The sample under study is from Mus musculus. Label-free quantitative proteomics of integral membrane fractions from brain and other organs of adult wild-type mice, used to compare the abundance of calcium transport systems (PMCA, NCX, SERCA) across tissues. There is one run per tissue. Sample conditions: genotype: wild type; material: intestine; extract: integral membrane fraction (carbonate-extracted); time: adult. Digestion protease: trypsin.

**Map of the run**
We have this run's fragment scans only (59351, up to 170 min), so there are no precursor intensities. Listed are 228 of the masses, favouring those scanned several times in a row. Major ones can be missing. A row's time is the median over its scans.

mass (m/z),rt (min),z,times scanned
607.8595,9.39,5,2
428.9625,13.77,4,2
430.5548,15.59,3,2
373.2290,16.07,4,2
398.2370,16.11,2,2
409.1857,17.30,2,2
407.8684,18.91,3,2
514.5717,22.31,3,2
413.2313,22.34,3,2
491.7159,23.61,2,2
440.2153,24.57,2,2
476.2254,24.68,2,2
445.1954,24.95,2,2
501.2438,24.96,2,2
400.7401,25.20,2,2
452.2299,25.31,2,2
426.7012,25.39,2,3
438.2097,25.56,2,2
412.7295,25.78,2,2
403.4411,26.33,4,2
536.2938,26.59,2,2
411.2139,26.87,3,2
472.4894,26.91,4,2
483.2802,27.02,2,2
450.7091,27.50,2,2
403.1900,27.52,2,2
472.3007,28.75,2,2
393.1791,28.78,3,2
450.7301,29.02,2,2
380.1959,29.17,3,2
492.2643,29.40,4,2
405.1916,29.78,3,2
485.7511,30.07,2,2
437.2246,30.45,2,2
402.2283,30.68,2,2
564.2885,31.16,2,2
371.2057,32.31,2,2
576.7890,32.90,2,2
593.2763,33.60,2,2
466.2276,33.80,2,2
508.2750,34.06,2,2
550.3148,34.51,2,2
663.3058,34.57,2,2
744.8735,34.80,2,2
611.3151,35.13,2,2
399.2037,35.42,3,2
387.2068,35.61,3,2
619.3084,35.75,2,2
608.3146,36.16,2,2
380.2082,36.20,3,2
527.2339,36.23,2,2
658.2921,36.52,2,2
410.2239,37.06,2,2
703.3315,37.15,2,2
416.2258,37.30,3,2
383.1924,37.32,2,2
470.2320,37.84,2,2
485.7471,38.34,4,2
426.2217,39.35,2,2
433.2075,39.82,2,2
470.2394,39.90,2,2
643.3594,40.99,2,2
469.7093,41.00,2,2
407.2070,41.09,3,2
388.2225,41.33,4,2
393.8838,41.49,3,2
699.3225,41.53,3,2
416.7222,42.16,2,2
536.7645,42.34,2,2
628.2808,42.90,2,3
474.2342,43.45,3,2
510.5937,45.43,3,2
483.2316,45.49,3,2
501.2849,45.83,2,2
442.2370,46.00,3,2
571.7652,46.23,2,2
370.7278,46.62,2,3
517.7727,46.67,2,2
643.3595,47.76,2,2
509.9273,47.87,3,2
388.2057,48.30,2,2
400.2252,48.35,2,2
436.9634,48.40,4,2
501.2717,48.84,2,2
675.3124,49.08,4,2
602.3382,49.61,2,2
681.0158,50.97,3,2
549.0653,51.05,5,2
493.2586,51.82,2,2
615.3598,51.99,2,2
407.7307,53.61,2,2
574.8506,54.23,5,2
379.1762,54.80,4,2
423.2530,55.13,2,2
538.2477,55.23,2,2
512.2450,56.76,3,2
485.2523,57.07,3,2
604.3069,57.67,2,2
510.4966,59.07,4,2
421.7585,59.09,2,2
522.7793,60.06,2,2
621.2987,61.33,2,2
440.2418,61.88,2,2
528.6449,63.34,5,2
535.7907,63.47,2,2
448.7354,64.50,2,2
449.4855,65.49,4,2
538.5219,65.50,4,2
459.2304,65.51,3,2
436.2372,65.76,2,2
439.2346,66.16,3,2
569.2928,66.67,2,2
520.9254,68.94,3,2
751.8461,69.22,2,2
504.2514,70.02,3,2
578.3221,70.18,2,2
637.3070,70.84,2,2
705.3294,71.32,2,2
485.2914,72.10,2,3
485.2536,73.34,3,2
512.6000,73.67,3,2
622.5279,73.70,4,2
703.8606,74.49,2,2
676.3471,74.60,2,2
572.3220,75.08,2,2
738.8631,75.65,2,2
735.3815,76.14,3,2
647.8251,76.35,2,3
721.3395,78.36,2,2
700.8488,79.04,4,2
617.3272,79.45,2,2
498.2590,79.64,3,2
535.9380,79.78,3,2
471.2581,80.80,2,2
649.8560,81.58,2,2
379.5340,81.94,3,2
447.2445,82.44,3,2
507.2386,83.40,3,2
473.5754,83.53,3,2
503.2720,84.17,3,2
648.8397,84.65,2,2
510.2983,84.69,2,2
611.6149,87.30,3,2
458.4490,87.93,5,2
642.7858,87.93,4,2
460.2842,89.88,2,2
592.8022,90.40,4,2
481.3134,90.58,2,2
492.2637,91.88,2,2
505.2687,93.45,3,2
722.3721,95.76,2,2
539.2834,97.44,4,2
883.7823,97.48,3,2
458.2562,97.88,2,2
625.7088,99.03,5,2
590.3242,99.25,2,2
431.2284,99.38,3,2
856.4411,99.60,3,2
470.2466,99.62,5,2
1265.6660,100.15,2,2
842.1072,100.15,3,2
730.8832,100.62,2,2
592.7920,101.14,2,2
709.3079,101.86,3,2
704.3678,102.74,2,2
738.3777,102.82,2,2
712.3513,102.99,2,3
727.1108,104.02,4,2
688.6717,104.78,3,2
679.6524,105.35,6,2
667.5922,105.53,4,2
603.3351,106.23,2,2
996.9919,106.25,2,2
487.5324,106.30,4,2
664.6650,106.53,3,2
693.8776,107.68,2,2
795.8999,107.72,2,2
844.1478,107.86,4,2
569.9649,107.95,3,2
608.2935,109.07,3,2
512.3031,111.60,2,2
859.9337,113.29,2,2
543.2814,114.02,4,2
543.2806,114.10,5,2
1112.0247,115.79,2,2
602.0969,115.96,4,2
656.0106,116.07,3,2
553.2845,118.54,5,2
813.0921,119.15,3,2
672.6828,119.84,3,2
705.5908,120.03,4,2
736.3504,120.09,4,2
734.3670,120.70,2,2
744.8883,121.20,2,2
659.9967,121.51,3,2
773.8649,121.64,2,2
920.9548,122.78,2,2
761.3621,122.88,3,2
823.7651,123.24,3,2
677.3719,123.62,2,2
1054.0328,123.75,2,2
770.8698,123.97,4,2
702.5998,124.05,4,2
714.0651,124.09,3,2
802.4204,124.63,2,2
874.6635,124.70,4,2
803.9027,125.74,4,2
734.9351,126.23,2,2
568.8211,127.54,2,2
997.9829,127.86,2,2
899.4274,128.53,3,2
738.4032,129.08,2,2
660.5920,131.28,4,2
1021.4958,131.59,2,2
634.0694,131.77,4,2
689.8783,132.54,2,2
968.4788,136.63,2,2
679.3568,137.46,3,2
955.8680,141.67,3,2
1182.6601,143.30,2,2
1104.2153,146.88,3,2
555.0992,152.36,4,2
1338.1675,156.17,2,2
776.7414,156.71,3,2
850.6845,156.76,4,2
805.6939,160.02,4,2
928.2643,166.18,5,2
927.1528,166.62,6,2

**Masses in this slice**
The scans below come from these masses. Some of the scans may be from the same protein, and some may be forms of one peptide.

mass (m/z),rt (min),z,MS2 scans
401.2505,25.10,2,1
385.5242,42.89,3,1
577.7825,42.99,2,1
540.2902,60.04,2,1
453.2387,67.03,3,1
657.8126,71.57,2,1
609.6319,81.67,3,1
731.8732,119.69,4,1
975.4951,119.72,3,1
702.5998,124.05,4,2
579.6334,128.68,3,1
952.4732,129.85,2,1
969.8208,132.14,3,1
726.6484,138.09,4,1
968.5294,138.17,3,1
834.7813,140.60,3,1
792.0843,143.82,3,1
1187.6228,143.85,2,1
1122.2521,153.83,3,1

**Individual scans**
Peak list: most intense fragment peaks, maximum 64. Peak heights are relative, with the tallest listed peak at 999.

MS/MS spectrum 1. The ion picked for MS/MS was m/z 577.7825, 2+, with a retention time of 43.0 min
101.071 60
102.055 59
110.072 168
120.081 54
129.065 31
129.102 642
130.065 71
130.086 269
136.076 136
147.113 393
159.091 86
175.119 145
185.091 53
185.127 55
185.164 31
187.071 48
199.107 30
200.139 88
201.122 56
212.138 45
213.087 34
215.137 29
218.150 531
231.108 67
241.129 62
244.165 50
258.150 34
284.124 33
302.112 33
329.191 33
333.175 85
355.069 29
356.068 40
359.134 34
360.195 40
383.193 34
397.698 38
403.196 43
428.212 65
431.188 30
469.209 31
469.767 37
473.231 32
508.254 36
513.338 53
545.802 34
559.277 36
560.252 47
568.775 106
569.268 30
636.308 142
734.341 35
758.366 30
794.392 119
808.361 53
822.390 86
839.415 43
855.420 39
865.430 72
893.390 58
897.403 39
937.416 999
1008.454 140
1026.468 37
Ion assignments: 101.071 internal-AG-CO | 129.065 internal-AG | 129.102 y1-H2O | 130.086 y1-NH3 | 136.076 Imm-Y | 147.113 y1 | 159.091 Imm-W | 187.071 internal-DA | 200.139 y2-H2O | 201.122 y2-NH3 | 218.150 y2 | 241.129 b2-NH3 | 302.112 internal-WD | 333.175 y3 | 359.134 internal-GWD | 469.209 b8²⁺ | 508.254 b4 | 568.775 prec-H2O²⁺ | 569.268 prec-NH3²⁺ | 636.308 b6 | 734.341 y7 | 794.392 a7 | 822.390 b7 | 897.403 y8 | 937.416 b8 | 1008.454 b9
Assignment: TRYSAGWDAK
Estimated probability: 99%
From: Retinol dehydrogenase 7 (Rdh7, O88451) (or a close relative)

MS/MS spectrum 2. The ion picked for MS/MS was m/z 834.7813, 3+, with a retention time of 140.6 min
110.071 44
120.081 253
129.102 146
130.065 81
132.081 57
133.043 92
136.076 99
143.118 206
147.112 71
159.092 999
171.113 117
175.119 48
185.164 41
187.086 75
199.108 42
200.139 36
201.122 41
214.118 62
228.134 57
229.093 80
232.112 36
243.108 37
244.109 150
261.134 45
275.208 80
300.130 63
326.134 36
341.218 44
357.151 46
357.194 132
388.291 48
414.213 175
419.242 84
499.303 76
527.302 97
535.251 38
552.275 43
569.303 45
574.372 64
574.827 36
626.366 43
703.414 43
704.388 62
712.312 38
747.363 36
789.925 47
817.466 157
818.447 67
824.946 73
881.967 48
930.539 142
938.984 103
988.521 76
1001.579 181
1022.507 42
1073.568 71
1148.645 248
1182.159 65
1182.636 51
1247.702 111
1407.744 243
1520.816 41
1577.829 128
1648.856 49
Ion assignments: 120.081 Imm-F | 129.102 y1-H2O | 133.043 Imm-C(cam) | 143.118 a2 | 147.112 y1 | 159.092 Imm-W | 171.113 b2 | 200.139 internal-IN-CO | 214.118 internal-VN | 228.134 internal-IN | 229.093 internal-NN | 243.108 internal-NAG | 244.109 internal-WG | 275.208 y2 | 300.130 internal-NNA | 357.151 internal-NNAG | 357.194 b3 | 388.291 y3 | 414.213 b4 | 499.303 a5 | 527.302 b5 | 574.372 y4 | 574.827 y9²⁺ | 626.366 b6 | 703.414 y5 | 824.946 y14²⁺ | 881.967 y15²⁺ | 930.539 y7 | 938.984 y16²⁺ | 988.521 y17²⁺ | 1001.579 y8 | 1073.568 y19²⁺ | 1148.645 y9 | 1247.702 y10 | 1407.744 y11 | 1520.816 y12
Assignment: GLWGLVNNAGIC[Carbamidomethyl]VFAINEWLKK
Estimated probability: 99%
From: Retinol dehydrogenase 7 (Rdh7, O88451)

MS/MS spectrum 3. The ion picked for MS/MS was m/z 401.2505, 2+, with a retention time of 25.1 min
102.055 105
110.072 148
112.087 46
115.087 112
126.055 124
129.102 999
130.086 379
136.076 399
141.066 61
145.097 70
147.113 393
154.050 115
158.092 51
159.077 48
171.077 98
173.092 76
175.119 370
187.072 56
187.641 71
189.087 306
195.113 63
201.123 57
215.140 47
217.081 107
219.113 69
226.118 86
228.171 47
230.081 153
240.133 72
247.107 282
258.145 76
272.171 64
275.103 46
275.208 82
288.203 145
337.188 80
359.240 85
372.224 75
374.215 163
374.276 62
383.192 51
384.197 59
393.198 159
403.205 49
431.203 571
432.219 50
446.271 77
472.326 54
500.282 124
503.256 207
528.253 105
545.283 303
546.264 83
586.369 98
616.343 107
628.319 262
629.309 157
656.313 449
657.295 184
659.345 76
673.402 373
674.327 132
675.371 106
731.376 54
Ion assignments: 112.087 Imm-R-NH3 | 158.092 y1-NH3 | 175.119 y1 | 288.203 y2 | 472.326 y4 | 586.369 y5 | 673.402 y6
Assignment: KSNALLR
Estimated probability: 90%
From: Protein YIPF6 (Yipf6, Q8BR70)

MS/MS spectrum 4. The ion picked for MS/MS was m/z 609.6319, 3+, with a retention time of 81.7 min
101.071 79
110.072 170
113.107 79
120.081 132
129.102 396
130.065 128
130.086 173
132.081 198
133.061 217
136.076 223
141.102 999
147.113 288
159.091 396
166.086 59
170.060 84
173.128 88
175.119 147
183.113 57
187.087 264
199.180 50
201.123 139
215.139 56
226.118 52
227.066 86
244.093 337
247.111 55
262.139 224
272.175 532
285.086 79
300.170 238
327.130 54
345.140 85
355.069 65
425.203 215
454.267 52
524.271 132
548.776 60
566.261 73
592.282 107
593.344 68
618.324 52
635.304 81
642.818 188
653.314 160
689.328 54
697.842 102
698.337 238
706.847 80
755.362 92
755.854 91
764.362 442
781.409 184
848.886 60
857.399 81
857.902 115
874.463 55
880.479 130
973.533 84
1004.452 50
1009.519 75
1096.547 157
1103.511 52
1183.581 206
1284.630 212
Ion assignments: 101.071 Imm-Q | 129.102 y1-H2O | 130.086 y1-NH3 | 136.076 Imm-Y | 147.113 y1 | 159.091 Imm-W | 244.093 internal-DQ | 262.139 y2 | 272.175 a2 | 300.170 b2 | 327.130 internal-DQT-H2O | 345.140 internal-DQT | 425.203 y3 | 524.271 y4 | 548.776 y9²⁺ | 635.304 y5-H2O | 642.818 y11²⁺ | 653.314 y5 | 697.842 y12-H2O²⁺ | 698.337 y12-NH3²⁺ | 706.847 y12²⁺ | 755.362 y13-H2O²⁺ | 755.854 y13-NH3²⁺ | 764.362 y13²⁺ | 781.409 y6 | 848.886 y14-NH3²⁺ | 857.399 y14²⁺ | 857.902 y14²⁺ 13C | 880.479 y7 | 1009.519 y8 | 1096.547 y9 | 1183.581 y10 | 1284.630 y11
Assignment: LWDQTSSEVKEVYDK
Estimated probability: 99%
From: Retinol dehydrogenase 7 (Rdh7, O88451)

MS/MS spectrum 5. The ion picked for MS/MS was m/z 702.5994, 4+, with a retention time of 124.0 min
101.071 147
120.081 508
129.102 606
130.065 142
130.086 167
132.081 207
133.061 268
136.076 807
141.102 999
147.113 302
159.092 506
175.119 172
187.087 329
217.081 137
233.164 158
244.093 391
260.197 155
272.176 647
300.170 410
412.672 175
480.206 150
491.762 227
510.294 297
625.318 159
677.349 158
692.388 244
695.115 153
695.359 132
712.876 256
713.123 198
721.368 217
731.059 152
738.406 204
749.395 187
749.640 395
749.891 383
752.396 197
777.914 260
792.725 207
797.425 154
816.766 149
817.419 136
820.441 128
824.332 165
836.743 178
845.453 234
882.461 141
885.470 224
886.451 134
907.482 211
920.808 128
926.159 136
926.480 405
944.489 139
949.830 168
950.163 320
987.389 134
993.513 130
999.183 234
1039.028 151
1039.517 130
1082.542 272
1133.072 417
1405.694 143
Relative to scan 4, this peptide measures about 980.49 Da heavier. Recurring here: that scan's b2 and y1. Moved by the same mass, divided by the ion's charge: that scan's y3 to 1405.694 (y11 here), y9²⁺ to 1039.028 (y17²⁺ here), y11²⁺ to 1133.072 (y19²⁺ here).
Ion assignments: 101.071 Imm-Q | 120.081 Imm-F | 129.102 y1-H2O | 130.086 y1-NH3 | 136.076 Imm-Y | 147.113 y1 | 159.092 Imm-W | 260.197 y2 | 272.176 a2 | 300.170 b2 | 510.294 y4 | 625.318 y5 | 721.368 y6-NH3 | 738.406 y6 | 817.419 y13²⁺ | 836.743 y21³⁺ | 885.470 y7 | 1039.028 y17²⁺ | 1082.542 y18²⁺ | 1133.072 y19²⁺ | 1405.694 y11
Assignment: LWDQTSSEVKEVYDKNFLDSYIK
Estimated probability: 99%
From: Retinol dehydrogenase 7 (Rdh7, O88451)

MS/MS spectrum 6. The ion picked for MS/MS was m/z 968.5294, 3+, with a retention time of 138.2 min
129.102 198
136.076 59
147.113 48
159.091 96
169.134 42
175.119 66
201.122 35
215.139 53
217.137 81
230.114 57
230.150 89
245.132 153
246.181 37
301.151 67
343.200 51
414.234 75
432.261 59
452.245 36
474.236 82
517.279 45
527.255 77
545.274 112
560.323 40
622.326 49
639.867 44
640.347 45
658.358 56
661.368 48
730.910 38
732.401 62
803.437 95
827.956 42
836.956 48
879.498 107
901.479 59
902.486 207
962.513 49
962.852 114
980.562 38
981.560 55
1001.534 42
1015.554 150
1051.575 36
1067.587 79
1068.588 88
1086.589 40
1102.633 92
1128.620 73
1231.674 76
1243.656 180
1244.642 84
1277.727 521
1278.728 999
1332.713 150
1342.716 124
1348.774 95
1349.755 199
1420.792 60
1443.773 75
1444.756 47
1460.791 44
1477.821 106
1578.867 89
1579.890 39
Ion assignments: 129.102 y1-H2O | 147.113 y1 | 159.091 Imm-W | 246.181 y2 | 301.151 internal-ATQ | 343.200 internal-VAAT | 432.261 y3 | 560.323 y4 | 622.326 b11²⁺ | 658.358 y12-NH3²⁺ | 661.368 y5 | 730.910 y13²⁺ | 732.401 y6 | 803.437 y7 | 827.956 b15-H2O²⁺ | 836.956 b15²⁺ | 901.479 b16²⁺ | 962.513 prec-H2O³⁺ | 962.852 prec-NH3³⁺ | 1001.534 b18²⁺ | 1015.554 b9 | 1086.589 b20²⁺ | 1102.633 y10 | 1128.620 b10 | 1231.674 y11 | 1243.656 b11 | 1332.713 y12 | 1342.716 b12 | 1349.755 y24-NH3²⁺ | 1443.773 b13 | 1460.791 y13
Assignment: TSDRLETVILDVTKTESIVAATQWVK
Estimated probability: 99%
From: Retinol dehydrogenase 7 (Rdh7, O88451) (or a close relative)

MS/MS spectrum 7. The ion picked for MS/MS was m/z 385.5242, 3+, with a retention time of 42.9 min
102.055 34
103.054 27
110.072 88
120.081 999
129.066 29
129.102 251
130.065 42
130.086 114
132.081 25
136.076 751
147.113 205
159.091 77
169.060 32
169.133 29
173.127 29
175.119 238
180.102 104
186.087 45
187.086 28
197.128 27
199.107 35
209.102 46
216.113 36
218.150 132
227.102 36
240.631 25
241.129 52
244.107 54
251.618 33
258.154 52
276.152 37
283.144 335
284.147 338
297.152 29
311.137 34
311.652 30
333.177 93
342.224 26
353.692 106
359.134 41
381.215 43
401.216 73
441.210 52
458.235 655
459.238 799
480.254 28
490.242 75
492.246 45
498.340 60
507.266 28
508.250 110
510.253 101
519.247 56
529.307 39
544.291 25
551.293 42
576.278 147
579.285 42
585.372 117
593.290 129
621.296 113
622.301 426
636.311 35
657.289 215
Same neutral mass as scan 1, in a different charge state and at about the same time. Shared peaks include scan 1's b4, b6, y1, y2 and y3.
Ion assignments: 129.102 y1-H2O | 130.086 y1-NH3 | 136.076 Imm-Y | 147.113 y1 | 159.091 Imm-W | 218.150 y2 | 241.129 b2-NH3 | 251.618 y4-NH3²⁺ | 258.154 b2 | 333.177 y3 | 359.134 internal-GWD | 480.254 a4 | 490.242 b4-H2O | 508.250 b4 | 519.247 y4 | 551.293 a5 | 576.278 y5 | 579.285 b5 | 636.311 b6
Assignment: TRYSAGWDAK
Estimated probability: 99%
From: Retinol dehydrogenase 7 (Rdh7, O88451) (or a close relative)

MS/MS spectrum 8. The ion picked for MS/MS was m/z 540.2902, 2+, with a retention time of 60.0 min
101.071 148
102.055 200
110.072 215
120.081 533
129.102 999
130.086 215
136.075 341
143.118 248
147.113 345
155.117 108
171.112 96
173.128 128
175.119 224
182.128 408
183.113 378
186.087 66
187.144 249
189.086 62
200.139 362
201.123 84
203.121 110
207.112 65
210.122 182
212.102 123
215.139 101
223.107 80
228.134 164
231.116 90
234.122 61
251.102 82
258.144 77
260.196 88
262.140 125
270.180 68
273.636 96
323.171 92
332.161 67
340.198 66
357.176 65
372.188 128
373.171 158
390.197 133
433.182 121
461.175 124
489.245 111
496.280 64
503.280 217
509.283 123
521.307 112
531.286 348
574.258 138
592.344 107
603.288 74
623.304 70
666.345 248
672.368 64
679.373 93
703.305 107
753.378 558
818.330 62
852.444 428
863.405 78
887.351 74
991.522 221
Ion assignments: 101.071 a1 | 129.102 y1-H2O | 130.086 y1-NH3 | 136.075 Imm-Y | 147.113 y1 | 200.139 a2 | 210.122 b2-H2O | 228.134 b2 | 262.140 y2 | 357.176 internal-LQD | 372.188 y3-H2O | 373.171 y3-NH3 | 390.197 y3 | 503.280 y4 | 531.286 prec-H2O²⁺ | 666.345 y5 | 672.368 b6-H2O | 753.378 y6 | 852.444 y7
Assignment: QVVSYLQDK
Estimated probability: 99%
From: a variant or close relative of Retinol dehydrogenase 7 (Rdh7, O88451)

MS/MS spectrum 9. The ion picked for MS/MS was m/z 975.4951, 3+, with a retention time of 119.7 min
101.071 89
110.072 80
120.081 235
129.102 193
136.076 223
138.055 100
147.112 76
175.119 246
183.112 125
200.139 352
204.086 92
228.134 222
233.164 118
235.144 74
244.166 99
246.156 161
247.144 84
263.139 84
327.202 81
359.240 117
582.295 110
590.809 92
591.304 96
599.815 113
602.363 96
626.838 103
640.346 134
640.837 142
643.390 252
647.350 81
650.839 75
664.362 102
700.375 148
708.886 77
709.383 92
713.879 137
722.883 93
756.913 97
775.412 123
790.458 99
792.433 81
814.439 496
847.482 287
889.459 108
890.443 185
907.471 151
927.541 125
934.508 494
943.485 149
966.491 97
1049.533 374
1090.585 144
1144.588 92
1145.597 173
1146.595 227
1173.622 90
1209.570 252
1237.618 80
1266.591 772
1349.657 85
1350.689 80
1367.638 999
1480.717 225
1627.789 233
Ion assignments: 101.071 a1 | 110.072 Imm-H | 120.081 Imm-F | 136.076 Imm-Y | 175.119 y1 | 200.139 a2 | 228.134 b2 | 235.144 internal-YV-CO | 246.156 y2 | 247.144 internal-VF | 263.139 internal-YV | 327.202 b3 | 359.240 y3 | 590.809 b10-H2O²⁺ | 591.304 b10-NH3²⁺ | 599.815 b10²⁺ | 640.346 b11-H2O²⁺ | 640.837 b11-NH3²⁺ | 643.390 y6 | 647.350 b6-NH3 | 713.879 b12-H2O²⁺ | 722.883 b12²⁺ | 775.412 b7-NH3 | 790.458 y7 | 792.433 b7 | 847.482 y8 | 889.459 b8-H2O | 890.443 b8-NH3 | 907.471 b8 | 934.508 y9 | 1049.533 y10 | 1209.570 y11 | 1266.591 y12 | 1367.638 y13 | 1480.717 y14 | 1627.789 y15
Assignment: QVVSHLQDKYVFITGC[Carbamidomethyl]DSGFGNLLAR
Estimated probability: 99%
From: Retinol dehydrogenase 7 (Rdh7, O88451) (or a close relative)

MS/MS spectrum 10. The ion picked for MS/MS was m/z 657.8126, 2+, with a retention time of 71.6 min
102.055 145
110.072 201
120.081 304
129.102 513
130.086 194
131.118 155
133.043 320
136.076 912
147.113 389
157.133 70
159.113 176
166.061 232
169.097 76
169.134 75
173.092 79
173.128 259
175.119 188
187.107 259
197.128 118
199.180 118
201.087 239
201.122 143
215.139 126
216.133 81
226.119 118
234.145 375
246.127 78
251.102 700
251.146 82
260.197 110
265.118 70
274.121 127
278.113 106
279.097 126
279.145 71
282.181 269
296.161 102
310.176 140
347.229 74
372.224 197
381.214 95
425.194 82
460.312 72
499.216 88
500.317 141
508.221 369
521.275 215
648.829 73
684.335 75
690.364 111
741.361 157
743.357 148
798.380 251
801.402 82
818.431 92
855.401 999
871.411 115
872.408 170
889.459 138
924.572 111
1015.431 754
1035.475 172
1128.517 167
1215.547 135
Ion assignments: 129.102 y1-H2O | 130.086 y1-NH3 | 133.043 Imm-C(cam) | 136.076 Imm-Y | 147.113 y1 | 159.113 a2 | 169.097 b2-H2O | 173.128 internal-SL-CO | 187.107 b2 | 201.122 internal-SL | 216.133 y2-H2O | 234.145 y2 | 246.127 internal-LC[Carbamidomethyl]-CO | 274.121 internal-LC[Carbamidomethyl] | 282.181 b3-H2O | 347.229 y3 | 499.216 y9-H2O²⁺ | 508.221 y9²⁺ | 741.361 y6 | 798.380 y7 | 855.401 y8 | 1015.431 y9 | 1128.517 y10 | 1215.547 y11
Assignment: VSLC[Carbamidomethyl]GGAYC[Carbamidomethyl]ISK
Estimated probability: 99%
From: a variant or close relative of Retinol dehydrogenase 7 (Rdh7, O88451)

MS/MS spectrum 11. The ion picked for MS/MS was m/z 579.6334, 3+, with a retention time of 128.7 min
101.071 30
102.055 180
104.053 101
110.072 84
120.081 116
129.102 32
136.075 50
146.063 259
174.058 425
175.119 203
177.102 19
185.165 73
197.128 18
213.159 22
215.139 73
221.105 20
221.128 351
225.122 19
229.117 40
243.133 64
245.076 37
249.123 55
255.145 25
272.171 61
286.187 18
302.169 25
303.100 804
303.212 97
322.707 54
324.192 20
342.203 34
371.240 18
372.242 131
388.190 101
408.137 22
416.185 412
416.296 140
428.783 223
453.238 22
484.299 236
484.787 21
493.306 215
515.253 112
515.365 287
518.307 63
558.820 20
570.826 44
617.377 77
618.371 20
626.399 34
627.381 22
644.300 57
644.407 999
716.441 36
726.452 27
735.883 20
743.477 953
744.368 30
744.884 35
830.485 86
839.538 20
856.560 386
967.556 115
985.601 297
Ion assignments: 101.071 Imm-Q | 102.055 Imm-E | 104.053 Imm-M | 175.119 y1 | 185.165 internal-LV-CO | 213.159 internal-LV | 215.139 internal-EL-CO | 225.122 internal-EL-H2O | 229.117 internal-VE | 243.133 internal-EL | 286.187 y2-NH3 | 303.212 y2 | 322.707 y5²⁺ | 324.192 internal-ELV-H2O | 342.203 internal-ELV | 372.242 y6²⁺ | 416.296 y3 | 428.783 y7²⁺ | 484.299 y8-H2O²⁺ | 484.787 y8-NH3²⁺ | 493.306 y8²⁺ | 515.365 y4 | 558.820 y9²⁺ | 626.399 y5-H2O | 627.381 y5-NH3 | 644.407 y5 | 726.452 y6-NH3 | 743.477 y6 | 839.538 y7-NH3 | 856.560 y7 | 985.601 y8
Assignment: [Acetyl]-M[Oxidation]QM[Oxidation]RMELVEVLKR
Estimated probability: 60%
Alternatives: [Acetyl]-MQM[Oxidation]RM[Oxidation]ELVEVLKR (prob. 25%); [Acetyl]-M[Oxidation]QMRM[Oxidation]ELVEVLKR (prob. 10%)
The site of the modification is ambiguous.
From: NADH dehydrogenase [ubiquinone] 1 alpha subcomplex subunit 12 (Ndufa12, Q5M9K5)

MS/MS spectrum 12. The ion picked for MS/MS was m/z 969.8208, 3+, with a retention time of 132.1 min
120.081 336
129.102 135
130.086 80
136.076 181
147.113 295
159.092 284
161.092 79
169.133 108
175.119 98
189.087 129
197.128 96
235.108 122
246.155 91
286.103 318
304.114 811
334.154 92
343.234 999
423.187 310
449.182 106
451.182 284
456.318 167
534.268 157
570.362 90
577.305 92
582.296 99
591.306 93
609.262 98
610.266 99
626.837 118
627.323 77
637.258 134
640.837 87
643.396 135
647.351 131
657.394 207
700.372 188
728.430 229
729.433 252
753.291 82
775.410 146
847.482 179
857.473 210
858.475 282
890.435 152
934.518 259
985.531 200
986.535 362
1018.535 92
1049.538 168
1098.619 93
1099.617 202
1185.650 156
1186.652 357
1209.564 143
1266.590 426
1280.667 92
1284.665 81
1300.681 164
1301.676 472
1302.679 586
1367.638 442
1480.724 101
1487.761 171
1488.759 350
Compared with scan 9, this peptide measures about 17.02 Da lighter. The peaks in common include scan 9's y6, y8, y9, y10, y11, y12, y13 and y14. Shifted by that mass, divided by the ion's charge: that scan's b7 to 775.410, b8 to 890.435, b10²⁺ to 591.306.
Ion assignments: 120.081 Imm-F | 136.076 Imm-Y | 175.119 y1 | 246.155 y2 | 534.268 b5 | 582.296 b10-H2O²⁺ | 591.306 b10²⁺ | 640.837 b11²⁺ | 643.396 y6 | 647.351 b6 | 775.410 b7 | 847.482 y8 | 890.435 b8 | 934.518 y9 | 1018.535 b9 | 1049.538 y10 | 1209.564 y11 | 1266.590 y12 | 1280.667 b11 | 1367.638 y13 | 1480.724 y14
Assignment: [Gln->pyro-Glu]-QVVSHLQDKYVFITGC[Carbamidomethyl]DSGFGNLLAR
Estimated probability: 99%
From: Retinol dehydrogenase 7 (Rdh7, O88451) (or a close relative)

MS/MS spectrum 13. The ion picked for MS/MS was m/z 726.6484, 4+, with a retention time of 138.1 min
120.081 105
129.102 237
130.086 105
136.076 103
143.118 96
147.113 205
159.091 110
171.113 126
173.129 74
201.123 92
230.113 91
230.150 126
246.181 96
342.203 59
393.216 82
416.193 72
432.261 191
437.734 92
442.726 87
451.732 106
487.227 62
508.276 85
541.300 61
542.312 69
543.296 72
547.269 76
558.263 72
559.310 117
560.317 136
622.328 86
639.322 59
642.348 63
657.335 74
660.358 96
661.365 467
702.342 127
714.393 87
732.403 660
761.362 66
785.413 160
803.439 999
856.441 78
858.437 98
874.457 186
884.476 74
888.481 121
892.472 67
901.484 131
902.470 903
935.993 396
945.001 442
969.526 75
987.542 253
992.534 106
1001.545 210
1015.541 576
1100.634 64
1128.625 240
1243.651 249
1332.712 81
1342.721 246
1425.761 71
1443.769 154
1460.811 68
The same neutral mass as scan 6, in a different charge state and at about the same time. Recurring here: scan 6's y2, y3, y4, y5, y6, y7, y12 and y13.
Ion assignments: 129.102 y1-H2O | 130.086 y1-NH3 | 143.118 internal-VA-CO | 147.113 y1 | 159.091 Imm-W | 171.113 internal-VA | 173.129 internal-TV-CO | 201.123 internal-TV | 230.113 internal-TQ | 230.150 internal-TK | 246.181 y2 | 342.203 internal-ILD | 393.216 y7-H2O²⁺ | 416.193 internal-TQW | 432.261 y3 | 442.726 b8-H2O²⁺ | 451.732 b8²⁺ | 487.227 internal-ATQW | 508.276 b9²⁺ | 542.312 y4-H2O | 543.296 y4-NH3 | 560.317 y4 | 622.328 b11²⁺ | 661.365 y5 | 702.342 b6 | 714.393 y6-H2O | 732.403 y6 | 803.439 y7 | 888.481 y16²⁺ | 892.472 b16-H2O²⁺ | 901.484 b16²⁺ | 935.993 b17-H2O²⁺ | 945.001 b17²⁺ | 987.542 a9 | 992.534 b18-H2O²⁺ | 1001.545 b18²⁺ | 1015.541 b9 | 1100.634 a10 | 1128.625 b10 | 1243.651 b11 | 1332.712 y12 | 1342.721 b12 | 1425.761 b13-H2O | 1443.769 b13 | 1460.811 y13
Assignment: TSDRLETVILDVTKTESIVAATQWVK
Estimated probability: 99%
From: Retinol dehydrogenase 7 (Rdh7, O88451) (or a close relative)

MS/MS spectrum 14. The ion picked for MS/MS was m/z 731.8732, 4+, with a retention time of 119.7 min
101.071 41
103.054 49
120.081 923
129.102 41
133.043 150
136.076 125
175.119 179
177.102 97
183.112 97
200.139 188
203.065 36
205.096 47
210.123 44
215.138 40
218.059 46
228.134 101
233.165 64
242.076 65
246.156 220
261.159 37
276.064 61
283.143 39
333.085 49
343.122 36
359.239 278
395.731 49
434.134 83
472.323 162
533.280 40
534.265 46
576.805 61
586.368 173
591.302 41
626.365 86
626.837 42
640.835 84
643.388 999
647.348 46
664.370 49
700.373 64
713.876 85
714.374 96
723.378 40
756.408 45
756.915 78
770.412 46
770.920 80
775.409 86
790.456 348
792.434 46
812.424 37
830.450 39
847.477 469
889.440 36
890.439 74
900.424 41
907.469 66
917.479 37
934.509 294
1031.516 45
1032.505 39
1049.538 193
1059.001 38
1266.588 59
Same neutral mass as scan 9, at another charge and at about the same time. Shared peaks include scan 9's y2, y3, y6, y7, y8, y9, y10 and y12.
Ion assignments: 101.071 a1 | 120.081 Imm-F | 133.043 Imm-C(cam) | 136.076 Imm-Y | 175.119 y1 | 177.102 internal-GF-CO | 200.139 a2 | 203.065 internal-DS | 205.096 internal-GF | 210.123 b2-H2O | 215.138 internal-IT | 218.059 internal-GC[Carbamidomethyl] | 228.134 b2 | 233.165 internal-FI-CO | 246.156 y2 | 261.159 internal-FI | 276.064 internal-C[Carbamidomethyl]D | 333.085 internal-GC[Carbamidomethyl]D | 359.239 y3 | 395.731 y7²⁺ | 434.134 internal-TGC[Carbamidomethyl]D | 472.323 y4 | 533.280 b5-H2O | 534.265 b5-NH3 | 586.368 y5 | 591.302 b10-NH3²⁺ | 626.365 y6-NH3 | 640.835 b11-NH3²⁺ | 643.388 y6 | 647.348 b6-NH3 | 664.370 b6 | 713.876 b12-H2O²⁺ | 714.374 b12-NH3²⁺ | 770.412 b13-H2O²⁺ | 770.920 b13-H2O²⁺ 13C | 775.409 b7-NH3 | 790.456 y7 | 792.434 b7 | 830.450 y8-NH3 | 847.477 y8 | 890.439 b8-NH3 | 907.469 b8 | 917.479 y9-NH3 | 934.509 y9 | 1031.516 y10-H2O | 1032.505 y10-NH3 | 1049.538 y10 | 1059.001 b19-H2O²⁺ | 1266.588 y12
Assignment: QVVSHLQDKYVFITGC[Carbamidomethyl]DSGFGNLLAR
Estimated probability: 99%
From: Retinol dehydrogenase 7 (Rdh7, O88451) (or a close relative)

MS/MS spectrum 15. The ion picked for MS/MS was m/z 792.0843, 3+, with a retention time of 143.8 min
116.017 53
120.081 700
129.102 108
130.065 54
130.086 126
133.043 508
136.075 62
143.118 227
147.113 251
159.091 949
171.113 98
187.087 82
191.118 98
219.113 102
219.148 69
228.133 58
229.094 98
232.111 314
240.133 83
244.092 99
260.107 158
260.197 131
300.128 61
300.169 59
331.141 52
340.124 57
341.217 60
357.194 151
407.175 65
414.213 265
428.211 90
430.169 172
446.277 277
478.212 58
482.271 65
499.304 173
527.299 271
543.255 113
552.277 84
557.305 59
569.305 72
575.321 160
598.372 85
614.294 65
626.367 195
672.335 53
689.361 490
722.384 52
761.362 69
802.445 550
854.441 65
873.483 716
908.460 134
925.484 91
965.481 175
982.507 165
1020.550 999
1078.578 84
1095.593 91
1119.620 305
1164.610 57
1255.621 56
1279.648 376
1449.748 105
Relative to scan 2, this peptide measures about 128.09 Da lighter. The peaks in common include that scan's b2, b3, b4, b5, b6 and y1. Shifted by that mass: that scan's y3 to 260.197 (y2 here), y4 to 446.277 (y3 here), y5 to 575.321 (y4 here), y7 to 802.445 (y6 here), y8 to 873.483 (y7 here).
Ion assignments: 120.081 Imm-F | 129.102 y1-H2O | 130.086 y1-NH3 | 133.043 Imm-C(cam) | 143.118 a2 | 147.113 y1 | 159.091 Imm-W | 171.113 b2 | 191.118 internal-FA-CO | 219.113 internal-FA | 228.133 internal-IN | 229.094 internal-NN | 232.111 internal-C[Carbamidomethyl]V-CO | 244.092 internal-NE | 260.107 internal-C[Carbamidomethyl]V | 260.197 y2 | 300.128 internal-NNA | 300.169 internal-LW | 331.141 internal-GIC[Carbamidomethyl] | 357.194 b3 | 407.175 internal-C[Carbamidomethyl]VF | 414.213 b4 | 428.211 internal-AINE | 430.169 internal-NEW | 446.277 y3 | 478.212 internal-C[Carbamidomethyl]VFA | 499.304 a5 | 527.299 b5 | 543.255 internal-INEW | 557.305 y4-H2O | 575.321 y4 | 598.372 a6 | 626.367 b6 | 672.335 y5-NH3 | 689.361 y5 | 802.445 y6 | 873.483 y7 | 908.460 b9-NH3 | 925.484 b9 | 965.481 b10-NH3 | 982.507 b10 | 1020.550 y8 | 1078.578 b11-NH3 | 1095.593 b11 | 1119.620 y9 | 1255.621 b12 | 1279.648 y10 | 1449.748 y12
Assignment: GLWGLVNNAGIC[Carbamidomethyl]VFAINEWLK
Estimated probability: 99%
From: Retinol dehydrogenase 7 (Rdh7, O88451)

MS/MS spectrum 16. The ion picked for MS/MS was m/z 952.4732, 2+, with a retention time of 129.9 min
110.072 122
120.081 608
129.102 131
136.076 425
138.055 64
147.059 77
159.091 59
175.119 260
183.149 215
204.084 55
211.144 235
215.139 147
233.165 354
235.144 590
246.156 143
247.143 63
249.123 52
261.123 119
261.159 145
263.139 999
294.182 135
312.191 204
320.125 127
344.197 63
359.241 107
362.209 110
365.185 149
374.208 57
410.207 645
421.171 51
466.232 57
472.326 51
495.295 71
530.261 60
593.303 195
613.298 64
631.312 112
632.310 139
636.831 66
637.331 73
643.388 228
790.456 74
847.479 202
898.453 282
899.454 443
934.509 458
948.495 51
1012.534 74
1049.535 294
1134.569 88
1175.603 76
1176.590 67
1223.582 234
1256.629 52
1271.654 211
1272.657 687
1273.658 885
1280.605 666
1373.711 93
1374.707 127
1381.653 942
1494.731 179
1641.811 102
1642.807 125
Relative to scan 9, the neutral mass is about 1020.53 Da lighter. Shared peaks include scan 9's y1, y2, y3, y6, y7, y8, y9 and y10.
Ion assignments: 120.081 Imm-F | 136.076 Imm-Y | 175.119 y1 | 215.139 internal-IT | 233.165 internal-FI-CO | 235.144 a2 | 246.156 y2 | 247.143 internal-VF | 261.159 internal-FI | 263.139 b2 | 344.197 internal-FIT-H2O | 359.241 y3 | 362.209 internal-FIT | 410.207 b3 | 472.326 y4 | 643.388 y6 | 790.456 y7 | 847.479 y8 | 934.509 y9 | 1049.535 y10 | 1223.582 y11 | 1280.605 y12 | 1381.653 y13 | 1494.731 y14 | 1641.811 y15 | 1642.807 y15 13C
Assignment: YVFITGC[Propionamide]DSGFGNLLAR
Estimated probability: 90%
From: Retinol dehydrogenase 7 (Rdh7, O88451) (or a close relative)

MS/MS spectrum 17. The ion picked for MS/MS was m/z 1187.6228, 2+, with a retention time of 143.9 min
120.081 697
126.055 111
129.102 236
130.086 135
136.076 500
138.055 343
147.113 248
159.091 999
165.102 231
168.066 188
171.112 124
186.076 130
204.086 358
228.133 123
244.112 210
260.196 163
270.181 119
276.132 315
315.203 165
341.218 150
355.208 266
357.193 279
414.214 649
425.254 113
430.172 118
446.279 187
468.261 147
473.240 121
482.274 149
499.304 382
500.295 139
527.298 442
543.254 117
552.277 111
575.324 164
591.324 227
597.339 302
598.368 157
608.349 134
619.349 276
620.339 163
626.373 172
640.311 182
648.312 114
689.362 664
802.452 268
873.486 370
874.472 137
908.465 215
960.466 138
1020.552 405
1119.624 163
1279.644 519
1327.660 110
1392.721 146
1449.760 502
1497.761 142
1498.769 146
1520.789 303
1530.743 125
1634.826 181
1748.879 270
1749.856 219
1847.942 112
Same neutral mass as scan 15, at another charge and at about the same time. The peaks in common include scan 15's y4, y5, y6, y7, y8, y9, y10 and y12.
Ion assignments: 120.081 Imm-F | 129.102 y1-H2O | 130.086 y1-NH3 | 147.113 y1 | 159.091 Imm-W | 171.112 b2 | 228.133 internal-IN | 260.196 y2 | 270.181 internal-GLV | 357.193 b3 | 414.214 b4 | 430.172 internal-NEW | 446.279 y3 | 499.304 a5 | 527.298 b5 | 543.254 internal-INEW | 575.324 y4 | 598.368 a6 | 608.349 b6-H2O | 626.373 b6 | 689.362 y5 | 802.452 y6 | 873.486 y7 | 908.465 b9-NH3 | 1020.552 y8 | 1119.624 y9 | 1279.644 y10 | 1392.721 y11 | 1449.760 y12 | 1520.789 y13 | 1634.826 y14 | 1748.879 y15 | 1847.942 y16
Assignment: GLWGLVNNAGIC[Carbamidomethyl]VFAINEWLK
Estimated probability: 99%
From: Retinol dehydrogenase 7 (Rdh7, O88451)

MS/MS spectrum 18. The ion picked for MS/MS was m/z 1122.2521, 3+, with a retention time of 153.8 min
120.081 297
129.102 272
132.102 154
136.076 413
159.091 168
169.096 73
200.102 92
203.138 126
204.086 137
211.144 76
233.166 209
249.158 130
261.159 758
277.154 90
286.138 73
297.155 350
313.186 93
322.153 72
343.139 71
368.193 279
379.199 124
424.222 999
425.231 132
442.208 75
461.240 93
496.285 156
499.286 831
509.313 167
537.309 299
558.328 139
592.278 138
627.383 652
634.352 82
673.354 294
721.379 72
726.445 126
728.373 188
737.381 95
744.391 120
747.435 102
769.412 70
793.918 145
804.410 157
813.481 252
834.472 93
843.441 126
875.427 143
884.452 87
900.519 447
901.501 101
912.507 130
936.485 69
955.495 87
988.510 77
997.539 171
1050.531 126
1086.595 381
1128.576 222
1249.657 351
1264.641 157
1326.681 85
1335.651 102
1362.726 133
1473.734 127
Ion assignments: 120.081 Imm-F | 132.102 y1 | 136.076 Imm-Y | 159.091 Imm-W | 169.096 internal-PA | 200.102 internal-AQ | 203.138 y2 | 211.144 internal-LP | 233.166 a2 | 249.158 internal-YL-CO | 261.159 b2 | 277.154 internal-YL | 286.138 internal-VDA | 297.155 internal-PAQ | 313.186 y3-H2O | 368.193 internal-PAQA | 424.222 b3 | 461.240 internal-PLSY | 499.286 y5 | 509.313 a4 | 537.309 b4 | 558.328 internal-PTFLV | 592.278 internal-PLSYM | 627.383 y6 | 634.352 b5 | 673.354 y12-NH3²⁺ | 726.445 y7 | 747.435 b6 | 813.481 y8 | 834.472 b7 | 900.519 y9 | 997.539 b8 | 1086.595 y10 | 1128.576 b9 | 1249.657 y11 | 1326.681 b11 | 1362.726 y12 | 1473.734 b12
Assignment: LFYLPLSYMPTFLVDAMLYWSSVKPAQAL
Estimated probability: 99%
From: Retinol dehydrogenase 7 (Rdh7, O88451)

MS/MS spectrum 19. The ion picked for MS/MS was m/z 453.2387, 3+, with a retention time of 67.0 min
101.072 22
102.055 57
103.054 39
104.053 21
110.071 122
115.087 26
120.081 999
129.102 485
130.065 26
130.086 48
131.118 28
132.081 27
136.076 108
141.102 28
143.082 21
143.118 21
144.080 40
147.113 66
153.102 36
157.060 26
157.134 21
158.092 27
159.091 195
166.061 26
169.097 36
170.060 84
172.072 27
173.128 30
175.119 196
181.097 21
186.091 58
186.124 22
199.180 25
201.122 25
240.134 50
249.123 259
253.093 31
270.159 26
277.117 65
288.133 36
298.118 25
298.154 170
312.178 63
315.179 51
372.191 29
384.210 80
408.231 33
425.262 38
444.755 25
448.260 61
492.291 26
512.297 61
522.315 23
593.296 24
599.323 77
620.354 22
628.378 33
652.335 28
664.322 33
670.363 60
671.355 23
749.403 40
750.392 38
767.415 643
Ion assignments: 102.055 Imm-E | 110.071 Imm-H | 120.081 Imm-F | 141.102 internal-PA-CO | 158.092 y1-NH3 | 159.091 Imm-W | 169.097 internal-PA | 173.128 internal-SL-CO | 175.119 y1 | 201.122 internal-SL | 249.123 a2 | 277.117 b2 | 312.178 y2 | 315.179 internal-WK | 384.210 y7²⁺ | 408.231 y3-NH3 | 425.262 y3 | 448.260 y8²⁺ | 512.297 y4 | 599.323 y5 | 670.363 y6 | 749.403 y7-H2O | 750.392 y7-NH3 | 767.415 y7
Assignment: FEWKPASSLHR
Estimated probability: 99%
From: Phosphatidylserine synthase 2 (Ptdss2, Q9Z1X2)

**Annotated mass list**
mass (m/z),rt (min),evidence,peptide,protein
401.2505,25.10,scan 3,KSNALLR,Yipf6
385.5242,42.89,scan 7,TRYSAGWDAK,Rdh7 (or a close relative)
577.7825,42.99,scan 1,TRYSAGWDAK,Rdh7 (or a close relative)
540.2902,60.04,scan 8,QVVSYLQDK,a variant or close relative of Rdh7
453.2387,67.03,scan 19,FEWKPASSLHR,Ptdss2
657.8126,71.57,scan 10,VSLC[Carbamidomethyl]GGAYC[Carbamidomethyl]ISK,a variant or close relative of Rdh7
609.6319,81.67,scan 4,LWDQTSSEVKEVYDK,Rdh7
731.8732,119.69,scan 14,QVVSHLQDKYVFITGC[Carbamidomethyl]DSGFGNLLAR,Rdh7 (or a close relative)
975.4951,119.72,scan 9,QVVSHLQDKYVFITGC[Carbamidomethyl]DSGFGNLLAR,Rdh7 (or a close relative)
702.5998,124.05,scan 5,LWDQTSSEVKEVYDKNFLDSYIK,Rdh7
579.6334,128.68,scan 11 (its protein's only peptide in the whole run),[Acetyl]-M[Oxidation]QM[Oxidation]RMELVEVLKR (site uncertain),Ndufa12 (rests on one peptide)
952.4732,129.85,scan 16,YVFITGC[Propionamide]DSGFGNLLAR,Rdh7 (or a close relative)
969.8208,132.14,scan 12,[Gln->pyro-Glu]-QVVSHLQDKYVFITGC[Carbamidomethyl]DSGFGNLLAR,Rdh7 (or a close relative)
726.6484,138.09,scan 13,TSDRLETVILDVTKTESIVAATQWVK,Rdh7 (or a close relative)
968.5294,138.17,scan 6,TSDRLETVILDVTKTESIVAATQWVK,Rdh7 (or a close relative)
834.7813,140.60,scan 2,GLWGLVNNAGIC[Carbamidomethyl]VFAINEWLKK,Rdh7
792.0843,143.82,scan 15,GLWGLVNNAGIC[Carbamidomethyl]VFAINEWLK,Rdh7
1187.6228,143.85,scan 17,GLWGLVNNAGIC[Carbamidomethyl]VFAINEWLK,Rdh7
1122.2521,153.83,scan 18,LFYLPLSYMPTFLVDAMLYWSSVKPAQAL,Rdh7

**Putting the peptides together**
- Scans 1, 2, 4, 5, 6, 7, 8, 9, 10, 12, 13, 14, 15, 16, 17 and 18: 11 peptides of Retinol dehydrogenase 7 (Rdh7, O88451) or of its close relatives.